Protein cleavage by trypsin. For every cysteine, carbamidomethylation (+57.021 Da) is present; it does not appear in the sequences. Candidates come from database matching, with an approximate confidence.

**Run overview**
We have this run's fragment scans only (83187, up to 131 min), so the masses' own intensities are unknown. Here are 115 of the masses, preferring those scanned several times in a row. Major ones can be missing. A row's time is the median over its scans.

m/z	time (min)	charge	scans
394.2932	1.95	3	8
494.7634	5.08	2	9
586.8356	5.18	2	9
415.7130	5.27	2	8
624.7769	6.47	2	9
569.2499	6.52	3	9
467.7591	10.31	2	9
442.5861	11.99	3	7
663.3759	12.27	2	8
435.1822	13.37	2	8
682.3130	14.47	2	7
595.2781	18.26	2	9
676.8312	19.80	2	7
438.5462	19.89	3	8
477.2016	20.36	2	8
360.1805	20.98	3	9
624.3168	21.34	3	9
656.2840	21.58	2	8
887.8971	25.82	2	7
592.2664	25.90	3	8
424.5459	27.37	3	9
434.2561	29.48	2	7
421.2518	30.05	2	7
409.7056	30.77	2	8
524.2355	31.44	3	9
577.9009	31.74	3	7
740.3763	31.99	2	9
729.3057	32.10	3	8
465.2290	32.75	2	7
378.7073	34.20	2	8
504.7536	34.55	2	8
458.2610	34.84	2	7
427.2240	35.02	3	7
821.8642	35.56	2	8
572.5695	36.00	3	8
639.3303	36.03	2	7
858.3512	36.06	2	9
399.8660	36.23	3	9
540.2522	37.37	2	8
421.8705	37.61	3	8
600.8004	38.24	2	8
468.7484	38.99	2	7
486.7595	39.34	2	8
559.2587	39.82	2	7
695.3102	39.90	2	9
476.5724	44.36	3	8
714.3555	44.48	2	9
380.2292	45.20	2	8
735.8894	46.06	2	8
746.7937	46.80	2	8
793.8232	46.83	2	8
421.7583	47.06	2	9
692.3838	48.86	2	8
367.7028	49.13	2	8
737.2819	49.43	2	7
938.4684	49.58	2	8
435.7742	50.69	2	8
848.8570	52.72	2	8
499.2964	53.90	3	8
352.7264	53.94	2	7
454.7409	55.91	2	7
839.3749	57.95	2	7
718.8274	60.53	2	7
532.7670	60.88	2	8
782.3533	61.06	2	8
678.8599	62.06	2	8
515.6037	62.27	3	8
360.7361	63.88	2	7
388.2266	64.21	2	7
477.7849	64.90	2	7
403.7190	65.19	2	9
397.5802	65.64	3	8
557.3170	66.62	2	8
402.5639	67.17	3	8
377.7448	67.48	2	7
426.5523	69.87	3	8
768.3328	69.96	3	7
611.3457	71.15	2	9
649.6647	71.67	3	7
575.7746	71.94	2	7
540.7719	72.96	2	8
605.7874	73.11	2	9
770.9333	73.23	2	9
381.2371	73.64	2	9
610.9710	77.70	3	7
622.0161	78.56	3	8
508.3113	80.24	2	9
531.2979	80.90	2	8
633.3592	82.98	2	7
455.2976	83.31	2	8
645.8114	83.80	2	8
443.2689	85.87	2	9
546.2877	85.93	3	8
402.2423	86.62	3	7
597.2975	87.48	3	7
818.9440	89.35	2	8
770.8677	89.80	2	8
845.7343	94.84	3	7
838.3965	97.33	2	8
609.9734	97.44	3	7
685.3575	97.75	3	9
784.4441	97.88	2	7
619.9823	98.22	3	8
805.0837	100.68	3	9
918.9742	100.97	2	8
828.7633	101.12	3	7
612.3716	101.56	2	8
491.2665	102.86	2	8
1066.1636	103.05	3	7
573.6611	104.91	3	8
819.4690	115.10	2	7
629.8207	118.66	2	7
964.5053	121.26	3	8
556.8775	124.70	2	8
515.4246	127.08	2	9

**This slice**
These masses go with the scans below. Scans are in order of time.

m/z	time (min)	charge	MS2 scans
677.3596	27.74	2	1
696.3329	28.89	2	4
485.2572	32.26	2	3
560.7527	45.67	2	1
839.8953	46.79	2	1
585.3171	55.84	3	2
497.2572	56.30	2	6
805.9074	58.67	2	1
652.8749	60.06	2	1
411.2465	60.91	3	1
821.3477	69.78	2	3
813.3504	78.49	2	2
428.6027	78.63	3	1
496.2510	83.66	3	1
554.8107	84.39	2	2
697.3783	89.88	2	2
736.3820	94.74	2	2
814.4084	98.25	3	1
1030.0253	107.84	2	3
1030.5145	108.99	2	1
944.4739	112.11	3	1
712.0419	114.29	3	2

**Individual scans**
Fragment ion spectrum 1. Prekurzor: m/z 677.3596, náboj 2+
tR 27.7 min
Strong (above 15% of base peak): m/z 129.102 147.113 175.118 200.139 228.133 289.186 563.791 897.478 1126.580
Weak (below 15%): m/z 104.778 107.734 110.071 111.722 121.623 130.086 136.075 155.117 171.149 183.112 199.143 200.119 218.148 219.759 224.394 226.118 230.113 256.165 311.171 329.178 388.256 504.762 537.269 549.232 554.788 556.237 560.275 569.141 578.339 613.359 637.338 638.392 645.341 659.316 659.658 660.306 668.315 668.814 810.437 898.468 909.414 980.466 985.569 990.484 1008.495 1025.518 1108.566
Match: NITQSGDHIVAAK (99%)
Assigned peaks:
imm(H) 110.071
y1-H2O 129.102
y1-NH3 130.086
y1 147.113
a2 200.139
y2 218.148
b2 228.133
internal-TQ 230.113
y3 289.186
b3-H2O 311.171
b3 329.178
y4 388.256
y10-NH3^2 504.762
y11-H2O^2 554.788
b11-NH3^2 560.275
y11^2 563.791
y6 638.392
y8 810.437
y9 897.478
y10-NH3 1008.495
y10 1025.518
y11-H2O 1108.566
y11 1126.580

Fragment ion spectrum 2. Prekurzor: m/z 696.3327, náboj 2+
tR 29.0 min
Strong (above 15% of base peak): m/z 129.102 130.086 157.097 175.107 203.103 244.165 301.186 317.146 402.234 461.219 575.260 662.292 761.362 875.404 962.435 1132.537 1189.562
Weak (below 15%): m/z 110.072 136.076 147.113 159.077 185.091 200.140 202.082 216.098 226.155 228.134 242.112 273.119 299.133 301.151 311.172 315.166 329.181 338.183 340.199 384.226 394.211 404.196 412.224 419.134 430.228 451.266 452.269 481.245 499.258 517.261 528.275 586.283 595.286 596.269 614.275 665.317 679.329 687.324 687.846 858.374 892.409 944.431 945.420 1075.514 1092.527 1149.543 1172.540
Match: TTGGLSNVSNGCPK (99%)
Assigned peaks:
y1-H2O 129.102
y1-NH3 130.086
y1 147.113
internal-TG 159.077
a2 175.107
b2-H2O 185.091
internal-SN 202.082
b2 203.103
internal-TGG 216.098
y2-H2O 226.155
internal-GGL 228.134
b3-H2O 242.112
y2 244.165
b4-H2O 299.133
internal-SNV 301.151
internal-LSN 315.166
b4 317.146
internal-TGGL 329.181
a5 402.234
y3 404.196
internal-SNGC 419.134
b5 430.228
y4 461.219
b6 517.261
y5 575.260
y12-H2O^2 586.283
y12^2 595.286
b7-NH3 614.275
y6 662.292
parent-H2O^2 687.324
y7 761.362
y8-NH3 858.374
y8 875.404
y9-H2O 944.431
y9 962.435
y10 1075.514
y11 1132.537
y12-NH3 1172.540
y12 1189.562

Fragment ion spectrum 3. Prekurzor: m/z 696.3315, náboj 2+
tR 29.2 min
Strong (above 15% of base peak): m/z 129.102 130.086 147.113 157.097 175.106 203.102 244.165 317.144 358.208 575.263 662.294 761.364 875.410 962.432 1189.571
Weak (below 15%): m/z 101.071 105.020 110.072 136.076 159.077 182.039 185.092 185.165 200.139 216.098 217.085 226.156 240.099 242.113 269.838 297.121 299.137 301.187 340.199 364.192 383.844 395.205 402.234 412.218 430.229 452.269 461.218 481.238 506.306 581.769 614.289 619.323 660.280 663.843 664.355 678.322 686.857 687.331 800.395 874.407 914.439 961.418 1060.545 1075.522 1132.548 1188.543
Same precursor as scan 2 and at about the same time. Shared peaks include that scan's y5, y6, y7, y8, y9, y10, y11 and y12.
Match: TTGGLSNVSNGCPK (99%)
Assigned peaks:
y1-H2O 129.102
y1-NH3 130.086
y1 147.113
internal-TG 159.077
a2 175.106
b2-H2O 185.092
b2 203.102
internal-TGG 216.098
y2-H2O 226.156
b3-H2O 242.113
y2 244.165
b4-H2O 299.137
b4 317.144
a5 402.234
b5-H2O 412.218
b5 430.229
y4 461.218
y5 575.263
b7-NH3 614.289
y6 662.294
parent-H2O^2 687.331
y7 761.364
y8 875.410
b10-NH3 914.439
y9 962.432
y10 1075.522
y11 1132.548
y12 1189.571

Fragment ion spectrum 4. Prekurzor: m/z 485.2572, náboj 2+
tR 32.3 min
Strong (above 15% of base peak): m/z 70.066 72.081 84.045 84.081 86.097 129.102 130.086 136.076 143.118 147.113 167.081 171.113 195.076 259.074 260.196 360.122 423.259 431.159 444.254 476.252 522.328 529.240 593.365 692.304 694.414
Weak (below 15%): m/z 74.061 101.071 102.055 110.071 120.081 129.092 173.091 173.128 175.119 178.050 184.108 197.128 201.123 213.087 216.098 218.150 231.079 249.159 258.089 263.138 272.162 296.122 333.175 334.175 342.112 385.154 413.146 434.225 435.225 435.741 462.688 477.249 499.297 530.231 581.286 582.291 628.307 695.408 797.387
Match: none found

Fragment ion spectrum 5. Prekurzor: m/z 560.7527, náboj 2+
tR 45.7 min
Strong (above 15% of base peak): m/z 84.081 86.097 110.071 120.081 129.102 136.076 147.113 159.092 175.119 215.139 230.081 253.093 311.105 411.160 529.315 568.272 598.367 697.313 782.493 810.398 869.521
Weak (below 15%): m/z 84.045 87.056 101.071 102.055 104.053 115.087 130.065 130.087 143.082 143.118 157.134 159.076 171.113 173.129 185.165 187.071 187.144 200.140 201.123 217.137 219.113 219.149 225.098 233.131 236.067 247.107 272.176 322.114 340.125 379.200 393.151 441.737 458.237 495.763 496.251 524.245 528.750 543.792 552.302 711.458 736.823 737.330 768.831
Match: YM(+15.99)IETYER (99%)
Assigned peaks:
imm(E-H2O) 84.045
imm(L/I) 86.097
imm(E) 102.055
imm(M) 104.053
imm(Y) 136.076
y1 175.119
b2-CH4SO 247.107
b2 311.105
parent-CH4SO^2 528.750
y4 568.272
y5 697.313
y6 810.398
Likely co-fragmented peptide: DHSAIPVINR [z=2] - b2 253.093, b3 340.125, b4 411.160, b5 524.245, y5 598.367, y8 869.521

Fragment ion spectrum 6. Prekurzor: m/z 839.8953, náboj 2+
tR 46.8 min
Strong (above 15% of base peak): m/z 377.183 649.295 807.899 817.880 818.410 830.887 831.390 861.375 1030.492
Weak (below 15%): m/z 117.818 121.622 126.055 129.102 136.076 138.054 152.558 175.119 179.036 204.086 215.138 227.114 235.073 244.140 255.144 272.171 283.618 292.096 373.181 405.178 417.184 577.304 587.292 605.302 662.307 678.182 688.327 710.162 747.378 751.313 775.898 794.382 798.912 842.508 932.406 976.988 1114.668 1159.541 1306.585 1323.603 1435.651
Match: SREFEPDAPNYTPR (99%)
Assigned peaks:
imm(Y) 136.076
y1 175.119
b2-NH3 227.114
b2 244.140
y2-NH3 255.144
y2 272.171
b3 373.181
b5 649.295
y6 747.378
y7 818.410
parent-H2O^2 830.887
parent-NH3^2 831.390
b7 861.375
b8 932.406
y9 1030.492
y10 1159.541
y12 1435.651

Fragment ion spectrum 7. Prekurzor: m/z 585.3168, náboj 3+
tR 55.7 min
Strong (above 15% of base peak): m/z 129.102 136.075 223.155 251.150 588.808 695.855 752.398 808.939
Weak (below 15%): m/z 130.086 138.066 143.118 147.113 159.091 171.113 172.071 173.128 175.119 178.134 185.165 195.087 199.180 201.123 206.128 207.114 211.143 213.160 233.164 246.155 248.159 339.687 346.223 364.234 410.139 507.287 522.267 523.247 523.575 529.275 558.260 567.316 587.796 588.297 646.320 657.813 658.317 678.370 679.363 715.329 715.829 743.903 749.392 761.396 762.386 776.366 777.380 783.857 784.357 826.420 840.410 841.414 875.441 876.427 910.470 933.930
Match: HILVDGNIVDRPSYR (99%)
Assigned peaks:
imm(Y) 136.075
internal-GN 172.071
y1 175.119
internal-LV-CO 185.165
internal-LV 213.160
a2 223.155
b2 251.150
y5^2 339.687
b3-H2O 346.223
b3 364.234
y4 522.267
y10^2 588.808
y11^2 646.320
y5 678.370
y12^2 695.855
b7 749.392
y13^2 752.398
y6-NH3 776.366
y14^2 808.939
y7-NH3 875.441

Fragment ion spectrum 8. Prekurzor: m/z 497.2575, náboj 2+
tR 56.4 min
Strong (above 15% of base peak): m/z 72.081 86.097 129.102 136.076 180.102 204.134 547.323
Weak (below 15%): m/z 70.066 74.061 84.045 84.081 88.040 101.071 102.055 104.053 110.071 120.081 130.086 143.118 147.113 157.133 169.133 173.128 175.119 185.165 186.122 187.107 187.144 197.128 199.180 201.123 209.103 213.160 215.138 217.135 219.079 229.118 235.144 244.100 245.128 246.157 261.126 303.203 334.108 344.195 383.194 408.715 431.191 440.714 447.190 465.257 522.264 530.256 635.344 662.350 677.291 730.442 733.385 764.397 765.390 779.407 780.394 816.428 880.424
Match: IM(+15.99)ADPFVGK (99%)
Assigned peaks:
imm(P) 70.066
imm(V) 72.081
imm(K-NH3) 84.081
imm(L/I) 86.097
imm(D) 88.040
imm(M) 104.053
imm(F) 120.081
y1-H2O 129.102
y1-NH3 130.086
y1 147.113
y2-H2O 186.122
y2-NH3 187.107
b2-CH4SO 197.128
y2 204.134
internal-PF-CO 217.135
internal-M(+15.99)A 219.079
internal-PF 245.128
b2 261.126
y3 303.203
internal-M(+15.99)AD 334.108
internal-PFV 344.195
b4-CH4SO 383.194
y8-CH4SO^2 408.715
internal-ADPF 431.191
y8^2 440.714
b4 447.190
parent-CH4SO^2 465.257
y5 547.323
y6 662.350
y7 733.385
y8-CH4SO 816.428
y8 880.424

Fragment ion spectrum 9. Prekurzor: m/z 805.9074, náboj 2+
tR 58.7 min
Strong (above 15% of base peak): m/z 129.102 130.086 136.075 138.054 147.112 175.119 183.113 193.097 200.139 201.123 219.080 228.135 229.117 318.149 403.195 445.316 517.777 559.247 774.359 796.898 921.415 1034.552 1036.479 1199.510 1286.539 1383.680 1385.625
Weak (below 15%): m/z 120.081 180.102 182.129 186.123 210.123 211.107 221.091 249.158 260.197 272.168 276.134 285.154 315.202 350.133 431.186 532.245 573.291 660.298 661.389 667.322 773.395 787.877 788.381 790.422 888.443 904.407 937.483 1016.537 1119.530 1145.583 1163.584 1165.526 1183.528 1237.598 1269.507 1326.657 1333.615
Match: QVGYEPFETDGKIK (99%)
Assigned peaks:
imm(F) 120.081
y1-H2O 129.102
y1-NH3 130.086
imm(Y) 136.075
y1 147.112
internal-GK 186.123
internal-GY-CO 193.097
a2 200.139
b2-H2O 210.123
b2-NH3 211.107
internal-GY 221.091
b2 228.135
y2 260.197
b3 285.154
internal-GYE 350.133
b4-NH3 431.186
y4 445.316
y9^2 517.777
b5-H2O 559.247
y10-H2O^2 573.291
y6 661.389
y7-NH3 773.395
y7 790.422
parent-H2O^2 796.898
y8 937.483
y9-H2O 1016.537
y9 1034.552
y10-H2O 1145.583
y10 1163.584
y11 1326.657
b12-H2O 1333.615
y12 1383.680

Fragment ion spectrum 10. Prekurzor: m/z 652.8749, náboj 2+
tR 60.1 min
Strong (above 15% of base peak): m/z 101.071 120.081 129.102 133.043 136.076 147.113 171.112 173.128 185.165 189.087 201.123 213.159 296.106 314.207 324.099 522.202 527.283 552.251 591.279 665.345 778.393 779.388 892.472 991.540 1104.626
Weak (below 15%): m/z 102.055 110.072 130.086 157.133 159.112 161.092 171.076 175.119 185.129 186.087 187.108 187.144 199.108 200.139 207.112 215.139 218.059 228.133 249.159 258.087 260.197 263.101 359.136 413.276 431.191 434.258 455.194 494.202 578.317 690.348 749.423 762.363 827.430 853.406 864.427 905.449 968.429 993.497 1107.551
Match: TVLVINSGSSSIK (99%)
Assigned peaks:
y1-H2O 129.102
y1-NH3 130.086
y1 147.113
a2 173.128
internal-VL-CO 185.165
internal-IN-CO 200.139
b2 201.123
internal-VL 213.159
internal-IN 228.133
y2 260.197
b3 314.207
b4 413.276
y4 434.258
y6 578.317
y7 665.345
y8-NH3 762.363
y8 779.388
y9 892.472
y10 991.540
y11 1104.626

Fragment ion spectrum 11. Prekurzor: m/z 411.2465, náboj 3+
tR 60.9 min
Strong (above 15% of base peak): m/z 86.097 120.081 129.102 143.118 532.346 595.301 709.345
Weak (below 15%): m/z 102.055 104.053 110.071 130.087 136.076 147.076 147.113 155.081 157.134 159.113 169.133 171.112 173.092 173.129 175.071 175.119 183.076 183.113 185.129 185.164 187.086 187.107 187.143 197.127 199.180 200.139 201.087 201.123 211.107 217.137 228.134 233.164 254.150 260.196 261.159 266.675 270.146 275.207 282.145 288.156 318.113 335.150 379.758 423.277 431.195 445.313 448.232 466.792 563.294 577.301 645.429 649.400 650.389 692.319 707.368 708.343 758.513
Match: EAVSSLISAVKK (99%)
Assigned peaks:
imm(L/I) 86.097
a1 102.055
y1-H2O 129.102
y1-NH3 130.087
y1 147.113
a2 173.092
b2-H2O 183.076
b2 201.087
y5^2 266.675
internal-SSL-H2O 270.146
y2 275.207
b3-H2O 282.145
internal-SSL 288.156
y7^2 379.758
y8^2 423.277
y4 445.313
y9^2 466.792
y5 532.346
y6 645.429
y7 758.513

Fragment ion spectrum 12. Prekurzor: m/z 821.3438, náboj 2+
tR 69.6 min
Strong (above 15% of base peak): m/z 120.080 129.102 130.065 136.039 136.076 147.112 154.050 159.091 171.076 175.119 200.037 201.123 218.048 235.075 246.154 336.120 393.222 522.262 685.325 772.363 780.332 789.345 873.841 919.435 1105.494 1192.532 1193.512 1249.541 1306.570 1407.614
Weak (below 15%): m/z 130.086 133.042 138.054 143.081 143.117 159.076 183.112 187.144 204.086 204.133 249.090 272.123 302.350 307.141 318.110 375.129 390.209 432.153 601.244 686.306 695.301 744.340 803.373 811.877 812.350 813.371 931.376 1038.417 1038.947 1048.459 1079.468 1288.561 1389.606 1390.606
Match: SM(+15.99)TGGSGEFSYEFAR (99%)
Assigned peaks:
imm(F) 120.080
imm(Y) 136.076
internal-TG 159.076
b2-CH4SO 171.076
y1 175.119
b2 235.075
y2 246.154
internal-M(+15.99)T 249.090
b3-CH4SO 272.123
b3-H2O 318.110
b3 336.120
b4-H2O 375.129
y3 393.222
b5-H2O 432.153
y4 522.262
y5 685.325
y13-H2O^2 695.301
y6 772.363
parent-CH4SO^2 789.345
parent-H2O^2 812.350
y7 919.435
y8 1048.459
y9 1105.494
y10 1192.532
y11 1249.541
y12-H2O 1288.561
y12 1306.570
y13-H2O 1389.606
y13-NH3 1390.606
y13 1407.614

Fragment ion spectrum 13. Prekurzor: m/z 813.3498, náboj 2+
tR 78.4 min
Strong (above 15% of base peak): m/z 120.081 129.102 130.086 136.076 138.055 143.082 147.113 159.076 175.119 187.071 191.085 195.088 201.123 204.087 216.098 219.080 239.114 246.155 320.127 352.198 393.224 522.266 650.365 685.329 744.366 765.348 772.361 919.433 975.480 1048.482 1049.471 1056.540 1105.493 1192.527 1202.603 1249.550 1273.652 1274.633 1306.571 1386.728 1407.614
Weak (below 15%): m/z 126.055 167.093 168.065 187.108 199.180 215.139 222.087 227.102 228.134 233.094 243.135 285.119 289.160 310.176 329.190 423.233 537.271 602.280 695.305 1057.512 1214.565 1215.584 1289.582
Relative to scan 12, the neutral mass is about 15.99 Da lighter. Recurring here: that scan's y6, y7, y8, y9, y10, y11, y12 and y13. Shifted by that mass: scan 12's b2 to 219.080, b3 to 320.127.
Match: SMTGGSGEFSYEFAR (99%)
Assigned peaks:
imm(F) 120.081
imm(Y) 136.076
internal-TG 159.076
y1 175.119
internal-GE 187.071
a2 191.085
internal-TGG 216.098
b2 219.080
internal-MT 233.094
y2 246.155
b3 320.127
y3 393.224
y4 522.266
y5 685.329
y13-H2O^2 695.305
y6 772.361
y7 919.433
y8 1048.482
y9 1105.493
y10 1192.527
y11 1249.550
y12 1306.571
y13 1407.614
Likely co-fragmented peptide: THLANLPIYYEYK [z=2] - y1 147.113, b2 239.114, y2 310.176, b3 352.198, b4 423.233, y4 602.280, b6 650.365, y5 765.348, y7 975.480, y9 1202.603, y10 1273.652, y11 1386.728

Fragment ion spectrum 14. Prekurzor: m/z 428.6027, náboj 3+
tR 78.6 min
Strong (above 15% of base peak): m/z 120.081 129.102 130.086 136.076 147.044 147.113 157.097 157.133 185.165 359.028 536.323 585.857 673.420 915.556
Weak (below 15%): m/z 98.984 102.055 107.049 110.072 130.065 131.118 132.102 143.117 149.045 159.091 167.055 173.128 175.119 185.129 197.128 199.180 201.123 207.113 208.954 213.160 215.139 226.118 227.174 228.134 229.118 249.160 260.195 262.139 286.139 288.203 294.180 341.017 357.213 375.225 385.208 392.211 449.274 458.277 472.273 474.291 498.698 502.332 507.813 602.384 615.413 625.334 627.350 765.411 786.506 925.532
Match: IVGVELAKDIVK (99%)
Assigned peaks:
imm(E) 102.055
y1-H2O 129.102
y1-NH3 130.086
y1 147.113
a2 185.165
b2 213.160
internal-GVE 286.139
internal-KDI 357.213
internal-VGVE 385.208
y8-H2O^2 449.274
y8^2 458.277
y4 474.291
y9^2 507.813
y10^2 536.323
y11^2 585.857
y5 602.384
y6 673.420
y7 786.506
y8 915.556
b9 925.532

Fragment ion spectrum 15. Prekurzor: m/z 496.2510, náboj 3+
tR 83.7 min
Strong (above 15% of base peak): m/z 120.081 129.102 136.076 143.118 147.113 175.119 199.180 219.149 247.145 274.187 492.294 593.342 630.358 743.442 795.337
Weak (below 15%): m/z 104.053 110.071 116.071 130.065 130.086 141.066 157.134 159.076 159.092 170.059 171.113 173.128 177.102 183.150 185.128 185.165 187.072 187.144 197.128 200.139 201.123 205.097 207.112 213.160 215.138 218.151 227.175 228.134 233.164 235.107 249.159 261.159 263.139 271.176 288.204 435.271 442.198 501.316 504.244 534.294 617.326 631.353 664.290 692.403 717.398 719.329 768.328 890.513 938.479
Match: ADYAKDMVTGFIR (99%)
Assigned peaks:
imm(M) 104.053
imm(F) 120.081
imm(Y) 136.076
a2 159.076
internal-VT-CO 173.128
y1 175.119
internal-GF-CO 177.102
b2 187.072
internal-AK 200.139
internal-VT 201.123
internal-GF 205.097
internal-YA-CO 207.112
internal-FI-CO 233.164
internal-YA 235.107
internal-FI 261.159
y2-NH3 271.176
y2 288.204
y3 435.271
y4 492.294
y5 593.342
b6 664.290
b7 795.337
y8 938.479

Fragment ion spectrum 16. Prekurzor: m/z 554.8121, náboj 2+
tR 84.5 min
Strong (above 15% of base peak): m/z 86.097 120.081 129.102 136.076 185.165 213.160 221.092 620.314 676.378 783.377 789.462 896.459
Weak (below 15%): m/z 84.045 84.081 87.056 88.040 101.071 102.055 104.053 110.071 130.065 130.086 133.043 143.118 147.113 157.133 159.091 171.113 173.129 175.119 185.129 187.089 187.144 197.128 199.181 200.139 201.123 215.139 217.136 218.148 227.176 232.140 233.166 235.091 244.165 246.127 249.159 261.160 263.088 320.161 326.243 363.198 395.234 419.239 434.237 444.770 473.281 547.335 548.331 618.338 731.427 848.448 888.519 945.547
Match: YGVLEKPFR (99%)
Assigned peaks:
imm(E-H2O) 84.045
imm(K-NH3) 84.081
imm(L/I) 86.097
imm(E) 102.055
imm(F) 120.081
imm(Y) 136.076
y1 175.119
b2 221.092
b3 320.161
y6^2 395.234
y3 419.239
y7^2 444.770
y8^2 473.281
y4 547.335
y5 676.378
y6 789.462
y8 945.547

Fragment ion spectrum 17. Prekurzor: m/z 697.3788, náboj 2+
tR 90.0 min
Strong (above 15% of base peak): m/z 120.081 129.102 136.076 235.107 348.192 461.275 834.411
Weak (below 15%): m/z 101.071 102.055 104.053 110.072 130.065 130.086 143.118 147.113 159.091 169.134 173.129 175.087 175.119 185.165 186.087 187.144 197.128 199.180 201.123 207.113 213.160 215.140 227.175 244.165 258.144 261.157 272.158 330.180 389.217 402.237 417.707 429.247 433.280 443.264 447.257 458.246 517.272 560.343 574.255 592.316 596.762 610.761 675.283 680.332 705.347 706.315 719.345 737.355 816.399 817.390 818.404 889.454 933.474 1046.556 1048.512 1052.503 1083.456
Match: SFILVPGYGAQGGK (99%)
Assigned peaks:
imm(Q) 101.071
imm(F) 120.081
y1-H2O 129.102
y1-NH3 130.086
imm(Y) 136.076
y1 147.113
internal-VP-CO 169.134
internal-LV-CO 185.165
internal-QG 186.087
internal-VP 197.128
internal-IL-CO 199.180
a2 207.113
internal-LV 213.160
internal-IL 227.175
b2 235.107
y3 261.157
b3-H2O 330.180
b3 348.192
y4 389.217
y9^2 417.707
a4 433.280
b4-H2O 443.264
b4 461.275
y6 517.272
b5 560.343
y7 680.332
y8 737.355
y9-NH3 817.390
y9 834.411
y10 933.474
y11 1046.556

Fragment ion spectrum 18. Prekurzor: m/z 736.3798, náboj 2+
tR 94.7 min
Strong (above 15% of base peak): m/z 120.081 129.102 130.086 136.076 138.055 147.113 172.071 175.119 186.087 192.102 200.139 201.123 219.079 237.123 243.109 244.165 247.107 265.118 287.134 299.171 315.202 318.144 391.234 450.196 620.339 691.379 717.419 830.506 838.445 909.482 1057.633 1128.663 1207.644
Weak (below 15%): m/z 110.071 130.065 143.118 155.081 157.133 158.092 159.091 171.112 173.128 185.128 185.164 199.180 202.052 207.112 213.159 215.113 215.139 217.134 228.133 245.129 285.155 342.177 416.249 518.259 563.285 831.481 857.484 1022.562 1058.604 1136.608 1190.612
Match: YTANIAFAGFTAPK (99%)
Assigned peaks:
imm(F) 120.081
y1-H2O 129.102
y1-NH3 130.086
imm(Y) 136.076
y1 147.113
internal-IA-CO 157.133
internal-AN-CO 158.092
internal-IA 185.128
internal-AN 186.087
internal-NI-CO 200.139
internal-NI 228.133
a2 237.123
y2 244.165
b2-H2O 247.107
b2 265.118
internal-TAN 287.134
internal-ANI 299.171
y3 315.202
b3-H2O 318.144
y4 416.249
b4 450.196
b5 563.285
y6 620.339
y7 691.379
y8 838.445
y9 909.482
y10 1022.562
y11 1136.608
y12-NH3 1190.612
y12 1207.644

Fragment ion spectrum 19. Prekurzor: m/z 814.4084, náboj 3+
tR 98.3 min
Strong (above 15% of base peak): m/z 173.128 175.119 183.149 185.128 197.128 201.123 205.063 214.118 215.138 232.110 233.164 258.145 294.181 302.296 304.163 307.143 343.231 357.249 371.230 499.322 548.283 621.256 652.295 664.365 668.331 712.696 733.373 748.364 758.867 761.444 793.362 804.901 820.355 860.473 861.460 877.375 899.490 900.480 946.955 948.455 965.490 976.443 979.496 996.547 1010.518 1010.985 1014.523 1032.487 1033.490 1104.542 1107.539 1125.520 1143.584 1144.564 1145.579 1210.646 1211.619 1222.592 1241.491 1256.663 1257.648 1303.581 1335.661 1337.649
Match: SRFEGNEGVKPLSDFIDQICK picked at isotope +2 (90%)
Assigned peaks:
y2 307.143
y4 548.283
y11^2 668.331
b14^2 758.867
b7 820.355
b8 877.375
a9 948.455
b9 976.443
b10 1104.542
y9 1125.520
y11 1335.661

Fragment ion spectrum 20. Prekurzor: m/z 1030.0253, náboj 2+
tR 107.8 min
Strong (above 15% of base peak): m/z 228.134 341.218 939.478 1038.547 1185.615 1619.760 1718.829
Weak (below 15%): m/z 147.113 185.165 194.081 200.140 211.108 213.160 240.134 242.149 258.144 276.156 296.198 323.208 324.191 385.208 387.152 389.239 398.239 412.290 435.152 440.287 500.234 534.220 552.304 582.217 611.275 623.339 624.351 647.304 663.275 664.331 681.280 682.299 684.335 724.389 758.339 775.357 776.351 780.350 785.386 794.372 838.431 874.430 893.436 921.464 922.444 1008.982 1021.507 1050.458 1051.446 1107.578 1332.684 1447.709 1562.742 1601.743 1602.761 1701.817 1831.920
Match: VQLVGDDFFVTNTAYLEK (99%)
Assigned peaks:
y1 147.113
internal-LV-CO 185.165
a2 200.140
b2-NH3 211.108
internal-LV 213.160
b2 228.134
internal-QL 242.149
y2-H2O 258.144
y2 276.156
b3-H2O 323.208
b3-NH3 324.191
b3 341.218
internal-LVGD 385.208
internal-VGDD 387.152
y3 389.239
internal-QLVG 398.239
a4 412.290
internal-GDDF 435.152
b4 440.287
y4 552.304
y5 623.339
y6 724.389
y7 838.431
b8 874.430
y8-H2O 921.464
y8-NH3 922.444
y8 939.478
b9 1021.507
y9 1038.547
y10 1185.615
y11 1332.684
y12 1447.709
y13 1562.742
y14-H2O 1601.743
y14 1619.760
y15 1718.829
y16 1831.920

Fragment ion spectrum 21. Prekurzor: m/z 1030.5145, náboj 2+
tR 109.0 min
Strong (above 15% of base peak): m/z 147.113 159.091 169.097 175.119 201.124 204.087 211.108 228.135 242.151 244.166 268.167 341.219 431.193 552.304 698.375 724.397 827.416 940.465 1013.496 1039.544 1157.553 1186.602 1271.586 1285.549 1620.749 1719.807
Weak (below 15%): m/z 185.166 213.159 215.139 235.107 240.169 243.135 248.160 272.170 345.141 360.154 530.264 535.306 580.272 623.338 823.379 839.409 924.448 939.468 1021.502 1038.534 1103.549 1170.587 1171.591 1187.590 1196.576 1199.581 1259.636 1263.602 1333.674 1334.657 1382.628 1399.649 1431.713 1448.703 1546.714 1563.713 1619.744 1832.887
Against scan 20, the neutral mass is about 0.98 Da heavier. Recurring here: that scan's b2, b3, b9, y1, y4, y5 and y6. Moved by the same mass: that scan's y7 to 839.409, y8 to 940.465, y9 to 1039.544, y10 to 1186.602, y11 to 1333.674.
Match: VQLVGDDFFVTN(+0.98)TAYLEK (99%)
Assigned peaks:
y1 147.113
internal-LV-CO 185.166
internal-VT 201.124
b2-NH3 211.108
internal-LV 213.159
internal-LE-CO 215.139
b2 228.135
internal-AY 235.107
internal-QL 242.151
internal-LE 243.135
b3 341.219
y4 552.304
y5 623.338
y6 724.397
y7 839.409
y8 940.465
b9 1021.502
y9 1039.544
b10-NH3 1103.549
y10 1186.602
y11 1333.674
y12 1448.703
y13-NH3 1546.714
y13 1563.713
y14 1620.749
y15 1719.807
y16 1832.887

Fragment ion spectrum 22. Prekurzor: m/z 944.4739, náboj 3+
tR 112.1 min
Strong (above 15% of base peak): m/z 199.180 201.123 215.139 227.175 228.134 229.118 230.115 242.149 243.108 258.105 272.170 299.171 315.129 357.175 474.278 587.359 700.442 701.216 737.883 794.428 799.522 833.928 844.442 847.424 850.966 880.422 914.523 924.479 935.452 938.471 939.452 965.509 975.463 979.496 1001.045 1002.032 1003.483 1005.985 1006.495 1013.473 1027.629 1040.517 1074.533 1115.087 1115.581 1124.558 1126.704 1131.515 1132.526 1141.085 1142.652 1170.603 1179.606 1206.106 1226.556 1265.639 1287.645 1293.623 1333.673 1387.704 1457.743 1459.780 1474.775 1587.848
Match: QEGCQDIATQLISNMDIDVILGGGRK (99%)
Assigned peaks:
internal-LI-CO 199.180
internal-IS 201.123
internal-LI 227.175
internal-LGG 228.134
internal-DI 229.118
a2 230.115
internal-QL 242.149
b2 258.105
b3 315.129
internal-QDI 357.175
y5 474.278
y6 587.359
y7 700.442
b6-NH3 701.216
y14^2 737.883
y15^2 794.428
y8 799.522
y16^2 850.966
parent-H2O^3 938.471
y18^2 965.509
y19^2 1001.045
y10 1027.629
y21^2 1115.087
y21^2+i 1115.581
y11 1142.652
y22-NH3^2 1170.603
b11-H2O 1226.556
y24^2 1287.645
y14-NH3 1457.743
y14 1474.775
y15 1587.848

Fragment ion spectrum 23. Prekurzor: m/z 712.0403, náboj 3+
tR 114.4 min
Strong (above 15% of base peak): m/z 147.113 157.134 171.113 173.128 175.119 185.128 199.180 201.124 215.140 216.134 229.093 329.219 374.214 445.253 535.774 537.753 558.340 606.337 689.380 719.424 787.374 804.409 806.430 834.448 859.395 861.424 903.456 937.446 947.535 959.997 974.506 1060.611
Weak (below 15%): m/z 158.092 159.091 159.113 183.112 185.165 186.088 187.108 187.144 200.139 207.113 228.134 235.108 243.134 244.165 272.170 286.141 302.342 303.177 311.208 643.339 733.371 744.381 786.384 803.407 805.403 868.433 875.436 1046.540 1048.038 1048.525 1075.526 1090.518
Match: SKIAEYMNHLIDIGVAGFR (99%)
Assigned peaks:
y1-NH3 158.092
y1 175.119
b2 216.134
internal-GVA 228.134
internal-DIG 286.141
b3-H2O 311.208
b3 329.219
b9^2 537.753
y6 606.337
y7 719.424
y14^2 803.407
y8 834.448
y16^2 903.456
b8 937.446
y9 947.535
y17^2 959.997
y10 1060.611

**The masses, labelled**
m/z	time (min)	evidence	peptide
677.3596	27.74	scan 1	NITQSGDHIVAAK
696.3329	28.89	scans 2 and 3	TTGGLSNVSNGCPK
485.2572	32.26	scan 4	unknown
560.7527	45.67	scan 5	YM(+15.99)IETYER
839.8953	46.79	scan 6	SREFEPDAPNYTPR
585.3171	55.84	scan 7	HILVDGNIVDRPSYR
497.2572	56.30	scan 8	IM(+15.99)ADPFVGK
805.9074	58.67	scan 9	QVGYEPFETDGKIK
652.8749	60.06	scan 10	TVLVINSGSSSIK
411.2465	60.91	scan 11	EAVSSLISAVKK
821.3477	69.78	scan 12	SM(+15.99)TGGSGEFSYEFAR
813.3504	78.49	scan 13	SMTGGSGEFSYEFAR
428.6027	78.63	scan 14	IVGVELAKDIVK
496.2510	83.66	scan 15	ADYAKDMVTGFIR
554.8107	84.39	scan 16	YGVLEKPFR
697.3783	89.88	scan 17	SFILVPGYGAQGGK
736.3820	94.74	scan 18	YTANIAFAGFTAPK
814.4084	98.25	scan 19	SRFEGNEGVKPLSDFIDQICK picked at isotope +2
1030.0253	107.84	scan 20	VQLVGDDFFVTNTAYLEK
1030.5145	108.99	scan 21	VQLVGDDFFVTN(+0.98)TAYLEK
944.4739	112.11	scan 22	QEGCQDIATQLISNMDIDVILGGGRK
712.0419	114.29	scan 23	SKIAEYMNHLIDIGVAGFR